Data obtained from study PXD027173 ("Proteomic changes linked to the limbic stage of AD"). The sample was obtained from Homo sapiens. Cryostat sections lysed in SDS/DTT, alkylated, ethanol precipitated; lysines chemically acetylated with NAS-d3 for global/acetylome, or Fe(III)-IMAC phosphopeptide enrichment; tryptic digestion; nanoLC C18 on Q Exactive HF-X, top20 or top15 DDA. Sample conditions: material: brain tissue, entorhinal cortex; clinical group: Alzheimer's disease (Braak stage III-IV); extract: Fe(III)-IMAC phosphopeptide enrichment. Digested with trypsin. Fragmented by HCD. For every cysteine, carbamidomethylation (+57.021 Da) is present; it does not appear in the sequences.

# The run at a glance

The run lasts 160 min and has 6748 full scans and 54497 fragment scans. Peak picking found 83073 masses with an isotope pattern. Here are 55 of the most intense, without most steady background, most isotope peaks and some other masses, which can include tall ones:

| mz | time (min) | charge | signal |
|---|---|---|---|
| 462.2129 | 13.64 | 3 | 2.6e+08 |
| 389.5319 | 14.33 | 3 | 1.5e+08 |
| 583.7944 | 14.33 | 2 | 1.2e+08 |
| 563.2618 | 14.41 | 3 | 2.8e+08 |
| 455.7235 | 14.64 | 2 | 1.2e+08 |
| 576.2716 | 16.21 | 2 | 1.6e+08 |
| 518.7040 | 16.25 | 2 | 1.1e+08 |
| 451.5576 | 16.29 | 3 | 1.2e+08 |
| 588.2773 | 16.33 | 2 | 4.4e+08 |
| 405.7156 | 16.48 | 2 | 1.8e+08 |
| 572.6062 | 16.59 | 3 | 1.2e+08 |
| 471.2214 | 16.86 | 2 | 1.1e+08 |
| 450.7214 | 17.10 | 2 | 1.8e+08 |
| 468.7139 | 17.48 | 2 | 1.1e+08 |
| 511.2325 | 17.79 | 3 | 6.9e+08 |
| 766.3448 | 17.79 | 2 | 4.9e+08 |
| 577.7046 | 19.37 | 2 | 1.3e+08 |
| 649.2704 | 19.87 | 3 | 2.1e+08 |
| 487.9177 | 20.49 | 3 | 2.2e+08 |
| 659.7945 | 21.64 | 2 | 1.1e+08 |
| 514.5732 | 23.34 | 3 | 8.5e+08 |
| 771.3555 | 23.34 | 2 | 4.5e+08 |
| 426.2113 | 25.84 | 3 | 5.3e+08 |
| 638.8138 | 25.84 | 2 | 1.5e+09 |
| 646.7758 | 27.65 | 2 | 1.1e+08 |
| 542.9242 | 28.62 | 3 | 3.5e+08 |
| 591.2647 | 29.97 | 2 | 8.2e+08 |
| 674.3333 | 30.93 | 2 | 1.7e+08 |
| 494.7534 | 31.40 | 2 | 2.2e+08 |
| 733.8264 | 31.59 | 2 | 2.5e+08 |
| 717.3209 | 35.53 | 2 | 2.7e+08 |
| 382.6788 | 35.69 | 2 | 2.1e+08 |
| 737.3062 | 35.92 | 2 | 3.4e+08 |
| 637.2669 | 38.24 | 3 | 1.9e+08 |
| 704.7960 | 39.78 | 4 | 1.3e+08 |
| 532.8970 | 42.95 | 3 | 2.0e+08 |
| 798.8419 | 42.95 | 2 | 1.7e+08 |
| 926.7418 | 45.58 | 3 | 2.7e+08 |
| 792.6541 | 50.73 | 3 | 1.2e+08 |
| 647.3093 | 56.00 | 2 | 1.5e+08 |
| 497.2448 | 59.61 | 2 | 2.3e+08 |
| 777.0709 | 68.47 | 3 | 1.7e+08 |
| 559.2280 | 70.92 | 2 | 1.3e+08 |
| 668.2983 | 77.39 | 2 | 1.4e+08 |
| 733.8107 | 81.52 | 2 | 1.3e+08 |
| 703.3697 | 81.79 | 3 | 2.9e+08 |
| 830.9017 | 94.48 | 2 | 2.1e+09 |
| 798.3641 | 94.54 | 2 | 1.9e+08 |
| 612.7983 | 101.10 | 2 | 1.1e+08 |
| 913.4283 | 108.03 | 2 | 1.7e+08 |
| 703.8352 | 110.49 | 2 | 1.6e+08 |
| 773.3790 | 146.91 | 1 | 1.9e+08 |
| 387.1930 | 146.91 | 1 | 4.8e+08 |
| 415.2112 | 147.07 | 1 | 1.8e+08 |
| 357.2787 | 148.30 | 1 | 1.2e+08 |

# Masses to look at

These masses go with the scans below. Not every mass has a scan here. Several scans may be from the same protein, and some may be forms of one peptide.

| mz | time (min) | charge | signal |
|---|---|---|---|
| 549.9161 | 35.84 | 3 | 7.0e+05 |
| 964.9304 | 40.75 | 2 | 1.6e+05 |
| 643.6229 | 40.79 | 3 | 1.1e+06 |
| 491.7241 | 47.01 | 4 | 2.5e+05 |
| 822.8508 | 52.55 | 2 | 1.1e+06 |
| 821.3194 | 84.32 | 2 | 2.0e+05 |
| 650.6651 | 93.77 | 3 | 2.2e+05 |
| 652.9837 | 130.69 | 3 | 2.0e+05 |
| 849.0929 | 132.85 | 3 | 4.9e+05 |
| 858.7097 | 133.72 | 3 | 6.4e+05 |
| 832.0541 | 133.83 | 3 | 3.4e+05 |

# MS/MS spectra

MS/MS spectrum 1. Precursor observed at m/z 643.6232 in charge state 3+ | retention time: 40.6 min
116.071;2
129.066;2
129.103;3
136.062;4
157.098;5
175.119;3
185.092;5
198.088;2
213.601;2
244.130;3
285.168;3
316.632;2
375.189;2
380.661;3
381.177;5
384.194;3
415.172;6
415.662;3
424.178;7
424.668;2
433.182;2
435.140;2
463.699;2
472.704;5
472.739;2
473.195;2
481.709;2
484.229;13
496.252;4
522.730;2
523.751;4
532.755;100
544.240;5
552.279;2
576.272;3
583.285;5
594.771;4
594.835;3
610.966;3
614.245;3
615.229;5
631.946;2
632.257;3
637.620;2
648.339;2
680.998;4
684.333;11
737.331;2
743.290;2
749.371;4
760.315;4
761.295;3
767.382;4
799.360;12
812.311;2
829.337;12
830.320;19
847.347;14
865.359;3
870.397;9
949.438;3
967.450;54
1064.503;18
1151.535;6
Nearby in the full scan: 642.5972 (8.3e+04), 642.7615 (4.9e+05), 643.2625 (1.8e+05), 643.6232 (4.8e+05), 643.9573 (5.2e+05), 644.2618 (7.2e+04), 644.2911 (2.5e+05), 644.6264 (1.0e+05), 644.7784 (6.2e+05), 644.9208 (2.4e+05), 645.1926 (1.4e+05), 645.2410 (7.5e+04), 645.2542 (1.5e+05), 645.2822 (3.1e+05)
Rank 1: QRS[Phospho]PTQSPPADTSFSSR
P(correct): 98%
Ion assignments:
157.098 int(SP-CO)
175.119 y1
185.092 int(SP)
285.168 b2
316.632 b5-H2O^2
380.661 b6-H2O^2
381.177 int(PPAD)
384.194 b7-H3PO4^2
424.668 b7-NH3^2
433.182 b7^2
435.140 b3-NH3
472.704 b8-H2O^2
473.195 b8-NH3^2
481.709 b8^2
484.229 y9^2
496.252 y4
523.751 y10-H2O^2
532.755 y10^2
576.272 y11^2
583.285 y5
610.966 precursor-H3PO4^3
632.257 b5-H2O
637.620 precursor-H2O^3
684.333 y6
760.315 b6-H2O
761.295 b6-NH3
767.382 b7-H3PO4
799.360 y7
847.347 b7-H2O
865.359 b7
870.397 y8
949.438 y9-H2O
967.450 y9
1064.503 y10
1151.535 y11

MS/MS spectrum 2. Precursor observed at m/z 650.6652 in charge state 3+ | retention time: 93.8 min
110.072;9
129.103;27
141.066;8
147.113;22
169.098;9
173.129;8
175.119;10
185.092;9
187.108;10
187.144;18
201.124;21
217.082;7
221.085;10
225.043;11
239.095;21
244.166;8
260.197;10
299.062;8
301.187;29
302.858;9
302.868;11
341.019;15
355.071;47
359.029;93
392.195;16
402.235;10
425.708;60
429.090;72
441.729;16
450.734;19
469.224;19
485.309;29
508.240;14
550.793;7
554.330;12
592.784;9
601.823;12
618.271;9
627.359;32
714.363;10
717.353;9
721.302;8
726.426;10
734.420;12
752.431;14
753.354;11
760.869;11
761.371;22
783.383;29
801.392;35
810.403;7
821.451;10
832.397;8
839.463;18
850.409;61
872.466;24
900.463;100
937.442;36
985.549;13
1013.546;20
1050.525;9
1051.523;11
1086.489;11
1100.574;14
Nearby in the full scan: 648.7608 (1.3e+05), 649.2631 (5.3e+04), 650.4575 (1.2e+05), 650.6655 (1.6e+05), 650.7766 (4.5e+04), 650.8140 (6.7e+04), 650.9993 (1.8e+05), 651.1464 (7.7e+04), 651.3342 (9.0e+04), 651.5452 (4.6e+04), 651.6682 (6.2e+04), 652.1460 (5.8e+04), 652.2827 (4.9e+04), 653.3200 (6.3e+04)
Rank 1: MERPSISVISPTS[Phospho]PGALK
P(correct): 98%
Ion assignments:
129.103 y1-H2O
147.113 y1
169.098 int(SV-H2O)
173.129 int(SI-CO)
185.092 int(PS)
187.108 int(SV)
201.124 int(SI)
260.197 y2
392.195 b7-H2O^2
425.708 y8^2
441.729 b8-H2O^2
450.734 b8^2
469.224 y9^2
485.309 y5
550.793 b10^2
554.330 y6-H3PO4
714.363 b6
752.431 y8-H3PO4
753.354 y7
783.383 b7-H2O
801.392 b7
832.397 y8-H2O
839.463 y9-H3PO4
850.409 y8
872.466 a8
900.463 b8
937.442 y9
985.549 a9
1013.546 b9
1050.525 y10
1051.523 y10 isotope
1100.574 b10

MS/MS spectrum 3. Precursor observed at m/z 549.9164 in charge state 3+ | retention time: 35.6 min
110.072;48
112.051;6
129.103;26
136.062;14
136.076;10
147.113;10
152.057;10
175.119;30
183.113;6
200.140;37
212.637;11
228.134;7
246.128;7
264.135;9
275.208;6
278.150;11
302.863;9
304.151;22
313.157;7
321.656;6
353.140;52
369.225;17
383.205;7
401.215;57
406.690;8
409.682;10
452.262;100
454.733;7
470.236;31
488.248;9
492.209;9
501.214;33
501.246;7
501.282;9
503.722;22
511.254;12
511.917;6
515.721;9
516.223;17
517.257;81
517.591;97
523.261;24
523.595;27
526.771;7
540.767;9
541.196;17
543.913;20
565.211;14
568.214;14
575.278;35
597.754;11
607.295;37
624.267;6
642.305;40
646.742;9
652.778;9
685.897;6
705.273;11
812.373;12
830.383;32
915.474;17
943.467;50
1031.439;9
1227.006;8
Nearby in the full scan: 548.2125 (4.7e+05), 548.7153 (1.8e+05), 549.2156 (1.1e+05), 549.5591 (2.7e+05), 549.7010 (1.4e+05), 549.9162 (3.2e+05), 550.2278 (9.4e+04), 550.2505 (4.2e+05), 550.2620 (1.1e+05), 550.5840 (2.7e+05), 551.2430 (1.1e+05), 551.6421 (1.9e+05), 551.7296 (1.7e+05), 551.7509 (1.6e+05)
Rank 1: CLRPDTSLHS[Phospho]PER
P(correct): 99%
Ion assignments:
110.072 immonium H
175.119 y1
246.128 a2
304.151 y5-H3PO4^2
321.656 b5^2
353.140 y5^2
383.205 y3-H2O
401.215 y3
406.690 b7-H2O^2
409.682 y6^2
454.733 y8-H3PO4^2
470.236 y4-H3PO4
503.722 y8^2
517.257 precursor-H3PO4^3
517.591 precursor-H3PO4^3 isotope
540.767 b9^2
543.913 precursor-H2O^3
568.214 y4
575.278 b10-H3PO4^2
607.295 y5-H3PO4
624.267 b10^2
642.305 b5
705.273 y5
812.373 b7-H2O
830.383 b7
915.474 a8
943.467 b8

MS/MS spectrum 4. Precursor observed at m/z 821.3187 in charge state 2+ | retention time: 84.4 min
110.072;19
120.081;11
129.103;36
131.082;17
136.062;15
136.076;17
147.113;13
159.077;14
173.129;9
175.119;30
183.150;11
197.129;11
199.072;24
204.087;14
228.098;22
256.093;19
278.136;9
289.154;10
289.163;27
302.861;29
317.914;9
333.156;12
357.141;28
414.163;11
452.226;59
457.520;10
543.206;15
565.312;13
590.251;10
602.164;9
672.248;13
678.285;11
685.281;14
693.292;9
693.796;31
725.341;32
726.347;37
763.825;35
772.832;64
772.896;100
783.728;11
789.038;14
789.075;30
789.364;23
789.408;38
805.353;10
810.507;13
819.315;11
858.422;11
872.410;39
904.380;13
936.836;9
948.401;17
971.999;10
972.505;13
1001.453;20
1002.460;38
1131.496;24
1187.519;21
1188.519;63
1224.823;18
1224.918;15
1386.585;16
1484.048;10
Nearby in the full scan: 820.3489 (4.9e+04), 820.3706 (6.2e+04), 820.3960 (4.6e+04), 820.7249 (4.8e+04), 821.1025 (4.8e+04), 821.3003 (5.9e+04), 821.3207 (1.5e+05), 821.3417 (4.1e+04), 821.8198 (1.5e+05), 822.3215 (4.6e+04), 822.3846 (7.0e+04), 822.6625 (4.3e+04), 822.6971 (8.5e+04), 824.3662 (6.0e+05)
Rank 1: SAS[Phospho]EGEEFCIYNR
P(correct): 98%
Ion assignments:
120.081 immonium F
131.082 a2
136.076 immonium Y
159.077 b2
175.119 y1
228.098 b3-H3PO4
289.163 y2
357.141 b4-H3PO4
414.163 b5-H3PO4
452.226 y3
543.206 b6-H3PO4
565.312 y4
672.248 b7-H3PO4
693.292 y11-H3PO4^2
725.341 y5
819.315 b8-H3PO4
872.410 y6
1001.453 y7
1187.519 y9

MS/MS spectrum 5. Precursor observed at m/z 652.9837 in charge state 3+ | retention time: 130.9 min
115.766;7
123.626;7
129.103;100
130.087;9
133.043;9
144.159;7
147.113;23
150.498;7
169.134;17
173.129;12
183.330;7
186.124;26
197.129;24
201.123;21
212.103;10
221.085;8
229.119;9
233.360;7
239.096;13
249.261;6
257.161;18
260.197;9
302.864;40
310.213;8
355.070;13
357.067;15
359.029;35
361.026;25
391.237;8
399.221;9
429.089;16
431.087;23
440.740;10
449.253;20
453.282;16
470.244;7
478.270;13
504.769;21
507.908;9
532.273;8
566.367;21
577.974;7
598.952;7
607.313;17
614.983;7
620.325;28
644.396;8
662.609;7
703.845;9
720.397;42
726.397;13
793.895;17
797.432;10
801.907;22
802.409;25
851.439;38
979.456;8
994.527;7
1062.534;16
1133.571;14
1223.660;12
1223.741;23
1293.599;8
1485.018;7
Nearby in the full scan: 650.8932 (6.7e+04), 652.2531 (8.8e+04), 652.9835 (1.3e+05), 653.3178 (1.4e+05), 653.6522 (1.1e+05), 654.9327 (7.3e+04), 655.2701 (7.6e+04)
Rank 1: AGKPVICAT[Phospho]QMLESMIK
P(correct): 99%
Ion assignments:
129.103 y1-H2O
130.087 y1-NH3
133.043 immonium C(cam)
147.113 y1
257.161 b3
260.197 y2
310.213 int(PVI)
391.237 y3
399.221 b8^2
440.740 b9-H3PO4^2
453.282 b5
470.244 int(PVIC)
478.270 y4
504.769 b10-H3PO4^2
566.367 b6
607.313 y5
620.325 precursor-H3PO4^3
703.845 y12-H3PO4^2
720.397 y6
726.397 b7
797.432 b8
801.907 y14-H3PO4^2
802.409 y14-H3PO4^2 isotope
851.439 y7
1062.534 y9-H3PO4
1133.571 y10-H3PO4
1293.599 y11-H3PO4

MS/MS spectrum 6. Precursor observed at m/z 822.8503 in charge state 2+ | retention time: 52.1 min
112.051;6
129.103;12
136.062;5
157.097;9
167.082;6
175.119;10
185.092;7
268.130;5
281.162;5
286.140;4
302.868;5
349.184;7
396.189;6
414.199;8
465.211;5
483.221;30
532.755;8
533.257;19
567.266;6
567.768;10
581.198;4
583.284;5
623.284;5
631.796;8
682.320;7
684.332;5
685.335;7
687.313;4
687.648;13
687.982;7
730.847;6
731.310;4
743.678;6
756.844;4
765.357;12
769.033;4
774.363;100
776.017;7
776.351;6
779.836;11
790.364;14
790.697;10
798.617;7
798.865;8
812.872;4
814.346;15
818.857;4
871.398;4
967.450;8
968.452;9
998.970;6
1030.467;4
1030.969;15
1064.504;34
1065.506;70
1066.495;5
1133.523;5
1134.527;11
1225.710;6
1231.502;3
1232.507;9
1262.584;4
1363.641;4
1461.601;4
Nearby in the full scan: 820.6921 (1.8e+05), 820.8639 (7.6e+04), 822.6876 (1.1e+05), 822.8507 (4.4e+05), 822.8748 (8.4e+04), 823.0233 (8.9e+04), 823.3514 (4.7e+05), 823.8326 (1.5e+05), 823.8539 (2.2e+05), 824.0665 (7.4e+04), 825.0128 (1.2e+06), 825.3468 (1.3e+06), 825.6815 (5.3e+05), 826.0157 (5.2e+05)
Compared with scan 1, the neutral mass is about 284.16 Da lighter. Shared peaks include scan 1's y1, y5, y6, y9, y10 and y10^2. Moved by the same mass: scan 1's b7 to 581.198 (b5 here).
Rank 1: SPTQS[Phospho]PPADTSFSSR
P(correct): 99%
Ion assignments:
157.097 a2
167.082 b2-H2O
175.119 y1
185.092 b2
268.130 b3-H2O
286.140 b3
349.184 y3
396.189 b4-H2O
414.199 b4
483.221 b5-H3PO4
532.755 y10^2
567.266 y11-H3PO4^2
581.198 b5
583.284 y5
684.332 y6
967.450 y9
968.452 y9 isotope
1064.504 y10
1133.523 y11-H3PO4
1231.502 y11

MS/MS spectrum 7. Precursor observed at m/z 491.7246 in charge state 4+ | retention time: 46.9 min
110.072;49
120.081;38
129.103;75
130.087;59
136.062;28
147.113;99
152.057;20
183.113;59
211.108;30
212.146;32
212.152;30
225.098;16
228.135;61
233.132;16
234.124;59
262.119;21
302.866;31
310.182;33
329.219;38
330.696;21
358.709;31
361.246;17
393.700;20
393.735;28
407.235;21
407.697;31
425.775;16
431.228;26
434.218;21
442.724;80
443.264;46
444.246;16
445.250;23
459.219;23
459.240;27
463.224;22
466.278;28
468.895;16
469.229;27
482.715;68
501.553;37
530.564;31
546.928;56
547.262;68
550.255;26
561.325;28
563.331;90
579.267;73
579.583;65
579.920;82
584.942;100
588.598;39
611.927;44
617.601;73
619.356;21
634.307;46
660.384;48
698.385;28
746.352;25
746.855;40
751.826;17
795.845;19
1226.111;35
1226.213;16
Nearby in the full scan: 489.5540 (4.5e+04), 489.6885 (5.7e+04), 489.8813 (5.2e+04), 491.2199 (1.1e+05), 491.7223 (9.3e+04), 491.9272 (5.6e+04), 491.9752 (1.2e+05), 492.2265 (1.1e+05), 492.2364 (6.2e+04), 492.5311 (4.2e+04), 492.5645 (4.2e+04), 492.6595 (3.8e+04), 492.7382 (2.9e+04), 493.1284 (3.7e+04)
Rank 1: LNFSHGT[Phospho]HEYHAETIK
P(correct): 95%
Ion assignments:
110.072 immonium H
120.081 immonium F
129.103 y1-H2O
130.087 y1-NH3
147.113 y1
211.108 b2-NH3
228.135 b2
361.246 y3
431.228 y7^2
501.553 y12^3
530.564 y13^3
561.325 y5
579.583 y14^3
579.920 y14^3 isotope
617.601 y15^3
634.307 y11-H3PO4^2
698.385 y6
746.352 y13-H3PO4^2
746.855 y13-H3PO4^2 isotope
751.826 y12^2

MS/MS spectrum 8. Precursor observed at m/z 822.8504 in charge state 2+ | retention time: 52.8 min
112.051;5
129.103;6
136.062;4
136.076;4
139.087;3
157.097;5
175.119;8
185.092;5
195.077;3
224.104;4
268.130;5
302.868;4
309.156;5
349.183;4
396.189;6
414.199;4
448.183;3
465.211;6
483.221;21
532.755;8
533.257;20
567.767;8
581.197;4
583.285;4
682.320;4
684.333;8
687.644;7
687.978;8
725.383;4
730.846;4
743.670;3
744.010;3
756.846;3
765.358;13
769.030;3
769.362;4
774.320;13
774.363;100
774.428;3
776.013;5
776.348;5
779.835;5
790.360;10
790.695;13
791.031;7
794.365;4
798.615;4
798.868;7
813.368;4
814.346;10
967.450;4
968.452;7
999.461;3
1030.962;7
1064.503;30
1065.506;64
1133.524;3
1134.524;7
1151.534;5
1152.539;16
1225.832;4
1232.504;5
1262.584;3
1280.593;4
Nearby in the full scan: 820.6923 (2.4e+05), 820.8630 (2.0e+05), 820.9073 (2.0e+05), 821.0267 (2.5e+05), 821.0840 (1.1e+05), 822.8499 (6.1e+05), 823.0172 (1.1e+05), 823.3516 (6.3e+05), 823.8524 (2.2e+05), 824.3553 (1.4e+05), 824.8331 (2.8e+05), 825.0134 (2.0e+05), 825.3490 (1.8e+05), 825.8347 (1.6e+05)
Rank 1: SPTQS[Phospho]PPADTSFSSR
P(correct): 40%
Close rivals: SPT[Phospho]QSPPADTSFSSR, probability 35%; S[Phospho]PTQSPPADTSFSSR, probability 25%
Ion assignments for the first candidate:
157.097 a2
175.119 y1
185.092 b2
268.130 b3-H2O
349.183 y3
396.189 b4-H2O
414.199 b4
483.221 b5-H3PO4
532.755 y10^2
581.197 b5
583.285 y5
684.333 y6
967.450 y9
1064.503 y10
1133.524 y11-H3PO4

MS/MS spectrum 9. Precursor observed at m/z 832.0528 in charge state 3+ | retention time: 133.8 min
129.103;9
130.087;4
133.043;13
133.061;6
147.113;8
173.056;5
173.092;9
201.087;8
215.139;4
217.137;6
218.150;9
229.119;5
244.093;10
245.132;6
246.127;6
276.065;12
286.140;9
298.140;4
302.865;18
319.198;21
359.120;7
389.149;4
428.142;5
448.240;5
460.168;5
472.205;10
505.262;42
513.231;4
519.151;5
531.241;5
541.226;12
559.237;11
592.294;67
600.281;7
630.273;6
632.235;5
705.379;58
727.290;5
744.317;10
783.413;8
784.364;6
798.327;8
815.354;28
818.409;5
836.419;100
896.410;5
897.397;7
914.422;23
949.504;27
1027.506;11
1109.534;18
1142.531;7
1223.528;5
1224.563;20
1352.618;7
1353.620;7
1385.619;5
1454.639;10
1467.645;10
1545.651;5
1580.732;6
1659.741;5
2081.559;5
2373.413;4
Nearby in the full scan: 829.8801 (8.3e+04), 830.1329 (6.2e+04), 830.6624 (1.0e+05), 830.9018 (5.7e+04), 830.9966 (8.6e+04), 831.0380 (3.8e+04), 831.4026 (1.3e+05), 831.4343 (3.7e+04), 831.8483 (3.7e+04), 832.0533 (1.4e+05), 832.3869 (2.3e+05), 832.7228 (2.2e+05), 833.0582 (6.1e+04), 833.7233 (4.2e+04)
Rank 1: AEGSDVANAVLDGADCIMLSGETAK
P(correct): 99%
Ion assignments:
129.103 y1-H2O
130.087 y1-NH3
133.043 immonium C(cam)
147.113 y1
173.056 int(DG)
173.092 a2
201.087 b2
217.137 int(IM-CO)
218.150 y2
229.119 int(LD)
244.093 int(DGA)
245.132 int(IM)
276.065 int(DC)
286.140 int(DVA)
319.198 y3
359.120 int(DGAD)
389.149 int(DCI)
448.240 y4
460.168 b5
505.262 y5
531.241 a6
541.226 b6-H2O
559.237 b6
592.294 y6
630.273 b7
705.379 y7
727.290 b8-NH3
744.317 b8
798.327 b9-NH3
815.354 b9
818.409 y8-H2O
836.419 y8
896.410 b10-H2O
897.397 b10-NH3
914.422 b10
949.504 y9
1027.506 b11
1109.534 y10
1142.531 b12
1224.563 y11
1352.618 y13
1353.620 y13 isotope
1385.619 b15
1467.645 y14
1545.651 b16
1580.732 y15

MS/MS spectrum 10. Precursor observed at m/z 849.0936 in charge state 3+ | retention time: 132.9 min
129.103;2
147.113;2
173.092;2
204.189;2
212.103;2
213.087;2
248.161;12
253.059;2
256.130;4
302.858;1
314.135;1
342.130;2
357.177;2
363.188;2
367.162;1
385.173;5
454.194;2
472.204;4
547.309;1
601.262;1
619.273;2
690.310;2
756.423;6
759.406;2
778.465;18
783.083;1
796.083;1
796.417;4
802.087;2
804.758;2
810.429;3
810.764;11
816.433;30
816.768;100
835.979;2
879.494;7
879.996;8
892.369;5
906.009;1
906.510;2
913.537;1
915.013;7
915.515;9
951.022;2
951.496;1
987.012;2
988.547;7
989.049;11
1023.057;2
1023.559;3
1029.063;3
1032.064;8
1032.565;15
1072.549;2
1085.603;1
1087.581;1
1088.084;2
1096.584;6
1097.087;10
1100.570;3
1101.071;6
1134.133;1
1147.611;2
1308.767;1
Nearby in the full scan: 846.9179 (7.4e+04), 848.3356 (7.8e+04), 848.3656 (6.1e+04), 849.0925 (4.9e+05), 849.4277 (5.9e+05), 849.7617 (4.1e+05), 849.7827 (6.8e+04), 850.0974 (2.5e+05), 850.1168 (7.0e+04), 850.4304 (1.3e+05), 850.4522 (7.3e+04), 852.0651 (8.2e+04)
Rank 1: T[Phospho]ATESFASDPILYRPVAVALDTK
P(correct): 45%
Close rivals: TAT[Phospho]ESFASDPILYRPVAVALDTK, probability 40%; TATES[Phospho]FASDPILYRPVAVALDTK, probability 15%
Ion assignments for the first candidate:
129.103 y1-H2O
147.113 y1
173.092 y3-H2O^2
248.161 y2
253.059 b2
256.130 b3-H3PO4
363.188 y3
385.173 b4-H3PO4
472.204 b5-H3PO4
547.309 y5
619.273 b6-H3PO4
690.310 b7-H3PO4
778.465 y14^2
816.433 precursor-H3PO4^3
835.979 y15^2
879.494 y16^2
879.996 y16^2 isotope
892.369 b9-H3PO4
906.009 y17-H2O^2
906.510 y17-H2O^2 isotope
913.537 y9
915.013 y17^2
915.515 y17^2 isotope
988.547 y18^2
989.049 y18^2 isotope
1023.057 y19-H2O^2
1023.559 y19-NH3^2
1032.064 y19^2
1032.565 y19^2 isotope
1087.581 y20-H2O^2
1088.084 y20-H2O^2 isotope
1096.584 y20^2
1097.087 y20^2 isotope
1100.570 b21-H3PO4^2
1101.071 b21-H3PO4^2 isotope

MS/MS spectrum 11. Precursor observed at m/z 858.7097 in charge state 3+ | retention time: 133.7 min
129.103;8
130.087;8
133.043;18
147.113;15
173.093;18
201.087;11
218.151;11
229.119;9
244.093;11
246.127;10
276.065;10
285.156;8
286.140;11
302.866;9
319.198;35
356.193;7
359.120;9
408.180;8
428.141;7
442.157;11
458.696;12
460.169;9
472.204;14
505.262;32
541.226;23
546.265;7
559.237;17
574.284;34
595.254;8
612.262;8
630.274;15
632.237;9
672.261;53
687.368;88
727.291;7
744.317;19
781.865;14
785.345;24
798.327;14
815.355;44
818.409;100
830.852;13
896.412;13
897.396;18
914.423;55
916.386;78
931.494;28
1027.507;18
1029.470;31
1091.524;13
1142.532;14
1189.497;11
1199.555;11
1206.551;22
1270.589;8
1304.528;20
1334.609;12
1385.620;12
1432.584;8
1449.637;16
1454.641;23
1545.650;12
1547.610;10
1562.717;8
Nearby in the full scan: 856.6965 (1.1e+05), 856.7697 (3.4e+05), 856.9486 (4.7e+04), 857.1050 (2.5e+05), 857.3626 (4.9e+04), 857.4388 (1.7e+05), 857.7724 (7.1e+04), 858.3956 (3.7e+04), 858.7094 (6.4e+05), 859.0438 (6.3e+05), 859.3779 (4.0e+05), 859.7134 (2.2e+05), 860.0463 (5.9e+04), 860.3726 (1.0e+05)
Compared with scan 9, the neutral mass is about 79.97 Da heavier. The peaks in common include scan 9's b11, b12, b15, b16, y1, y2, y3 and y5. Shifted by that mass: scan 9's y6 to 672.261, y7 to 785.345, y8 to 916.386, y9 to 1029.470, y10 to 1189.497.
Rank 1: AEGSDVANAVLDGADCIMLS[Phospho]GETAK
P(correct): 99%
Ion assignments:
129.103 y1-H2O
130.087 y1-NH3
133.043 immonium C(cam)
147.113 y1
173.093 a2
201.087 b2
218.151 y2
229.119 int(LD)
244.093 int(DGA)
276.065 int(DC)
285.156 int(VAN)
286.140 int(DVA)
319.198 y3
356.193 int(VANA)
359.120 int(DGAD)
442.157 b5-H2O
458.696 y8^2
460.169 b5
505.262 y5
541.226 b6-H2O
546.265 y10-H3PO4^2
559.237 b6
574.284 y6-H3PO4
595.254 y10^2
612.262 b7-H2O
630.274 b7
672.261 y6
687.368 y7-H3PO4
727.291 b8-NH3
744.317 b8
781.865 y15-H3PO4^2
785.345 y7
798.327 b9-NH3
815.355 b9
818.409 y8-H3PO4
830.852 y15^2
896.412 b10-H2O
897.396 b10-NH3
914.423 b10
916.386 y8
931.494 y9-H3PO4
1027.507 b11
1029.470 y9
1091.524 y10-H3PO4
1142.532 b12
1189.497 y10
1199.555 b13
1206.551 y11-H3PO4
1270.589 b14
1304.528 y11
1334.609 y13-H3PO4
1385.620 b15
1432.584 y13
1449.637 y14-H3PO4
1545.650 b16
1547.610 y14
1562.717 y15-H3PO4

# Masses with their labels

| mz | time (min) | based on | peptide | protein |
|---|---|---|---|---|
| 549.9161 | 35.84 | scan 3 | CLRPDTSLHS[Phospho]PER | RIMS1 |
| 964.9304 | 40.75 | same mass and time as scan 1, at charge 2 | QRS[Phospho]PTQSPPADTSFSSR | RIMS1 |
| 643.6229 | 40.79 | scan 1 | QRS[Phospho]PTQSPPADTSFSSR | RIMS1 |
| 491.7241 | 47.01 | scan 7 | LNFSHGT[Phospho]HEYHAETIK | PKM |
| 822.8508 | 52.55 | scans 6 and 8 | SPTQS[Phospho]PPADTSFSSR | RIMS1 |
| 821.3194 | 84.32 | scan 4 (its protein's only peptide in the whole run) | SAS[Phospho]EGEEFCIYNR | SYNGR1 (rests on one peptide) |
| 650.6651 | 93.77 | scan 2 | MERPSISVISPTS[Phospho]PGALK | RIMS1 |
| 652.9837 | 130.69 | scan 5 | AGKPVICAT[Phospho]QMLESMIK | PKM |
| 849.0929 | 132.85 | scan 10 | T[Phospho]ATESFASDPILYRPVAVALDTK (site uncertain) | PKM |
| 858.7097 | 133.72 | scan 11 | AEGSDVANAVLDGADCIMLS[Phospho]GETAK | PKM |
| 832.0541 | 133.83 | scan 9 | AEGSDVANAVLDGADCIMLSGETAK | PKM |

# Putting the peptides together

- Scans 1, 2, 3, 6 and 8: 4 peptides of Regulating synaptic membrane exocytosis protein 1 (RIMS1, Q86UR5). These scans cover residues 719-736, 1119-1131 and 1250-1266 of its 1692 residues.
- Scans 5, 7, 9, 10 and 11: 4 peptides of Pyruvate kinase PKM (PKM, P14618). These scans cover residues 74-89, 93-115, 320-336 and 343-367 of its 531 residues.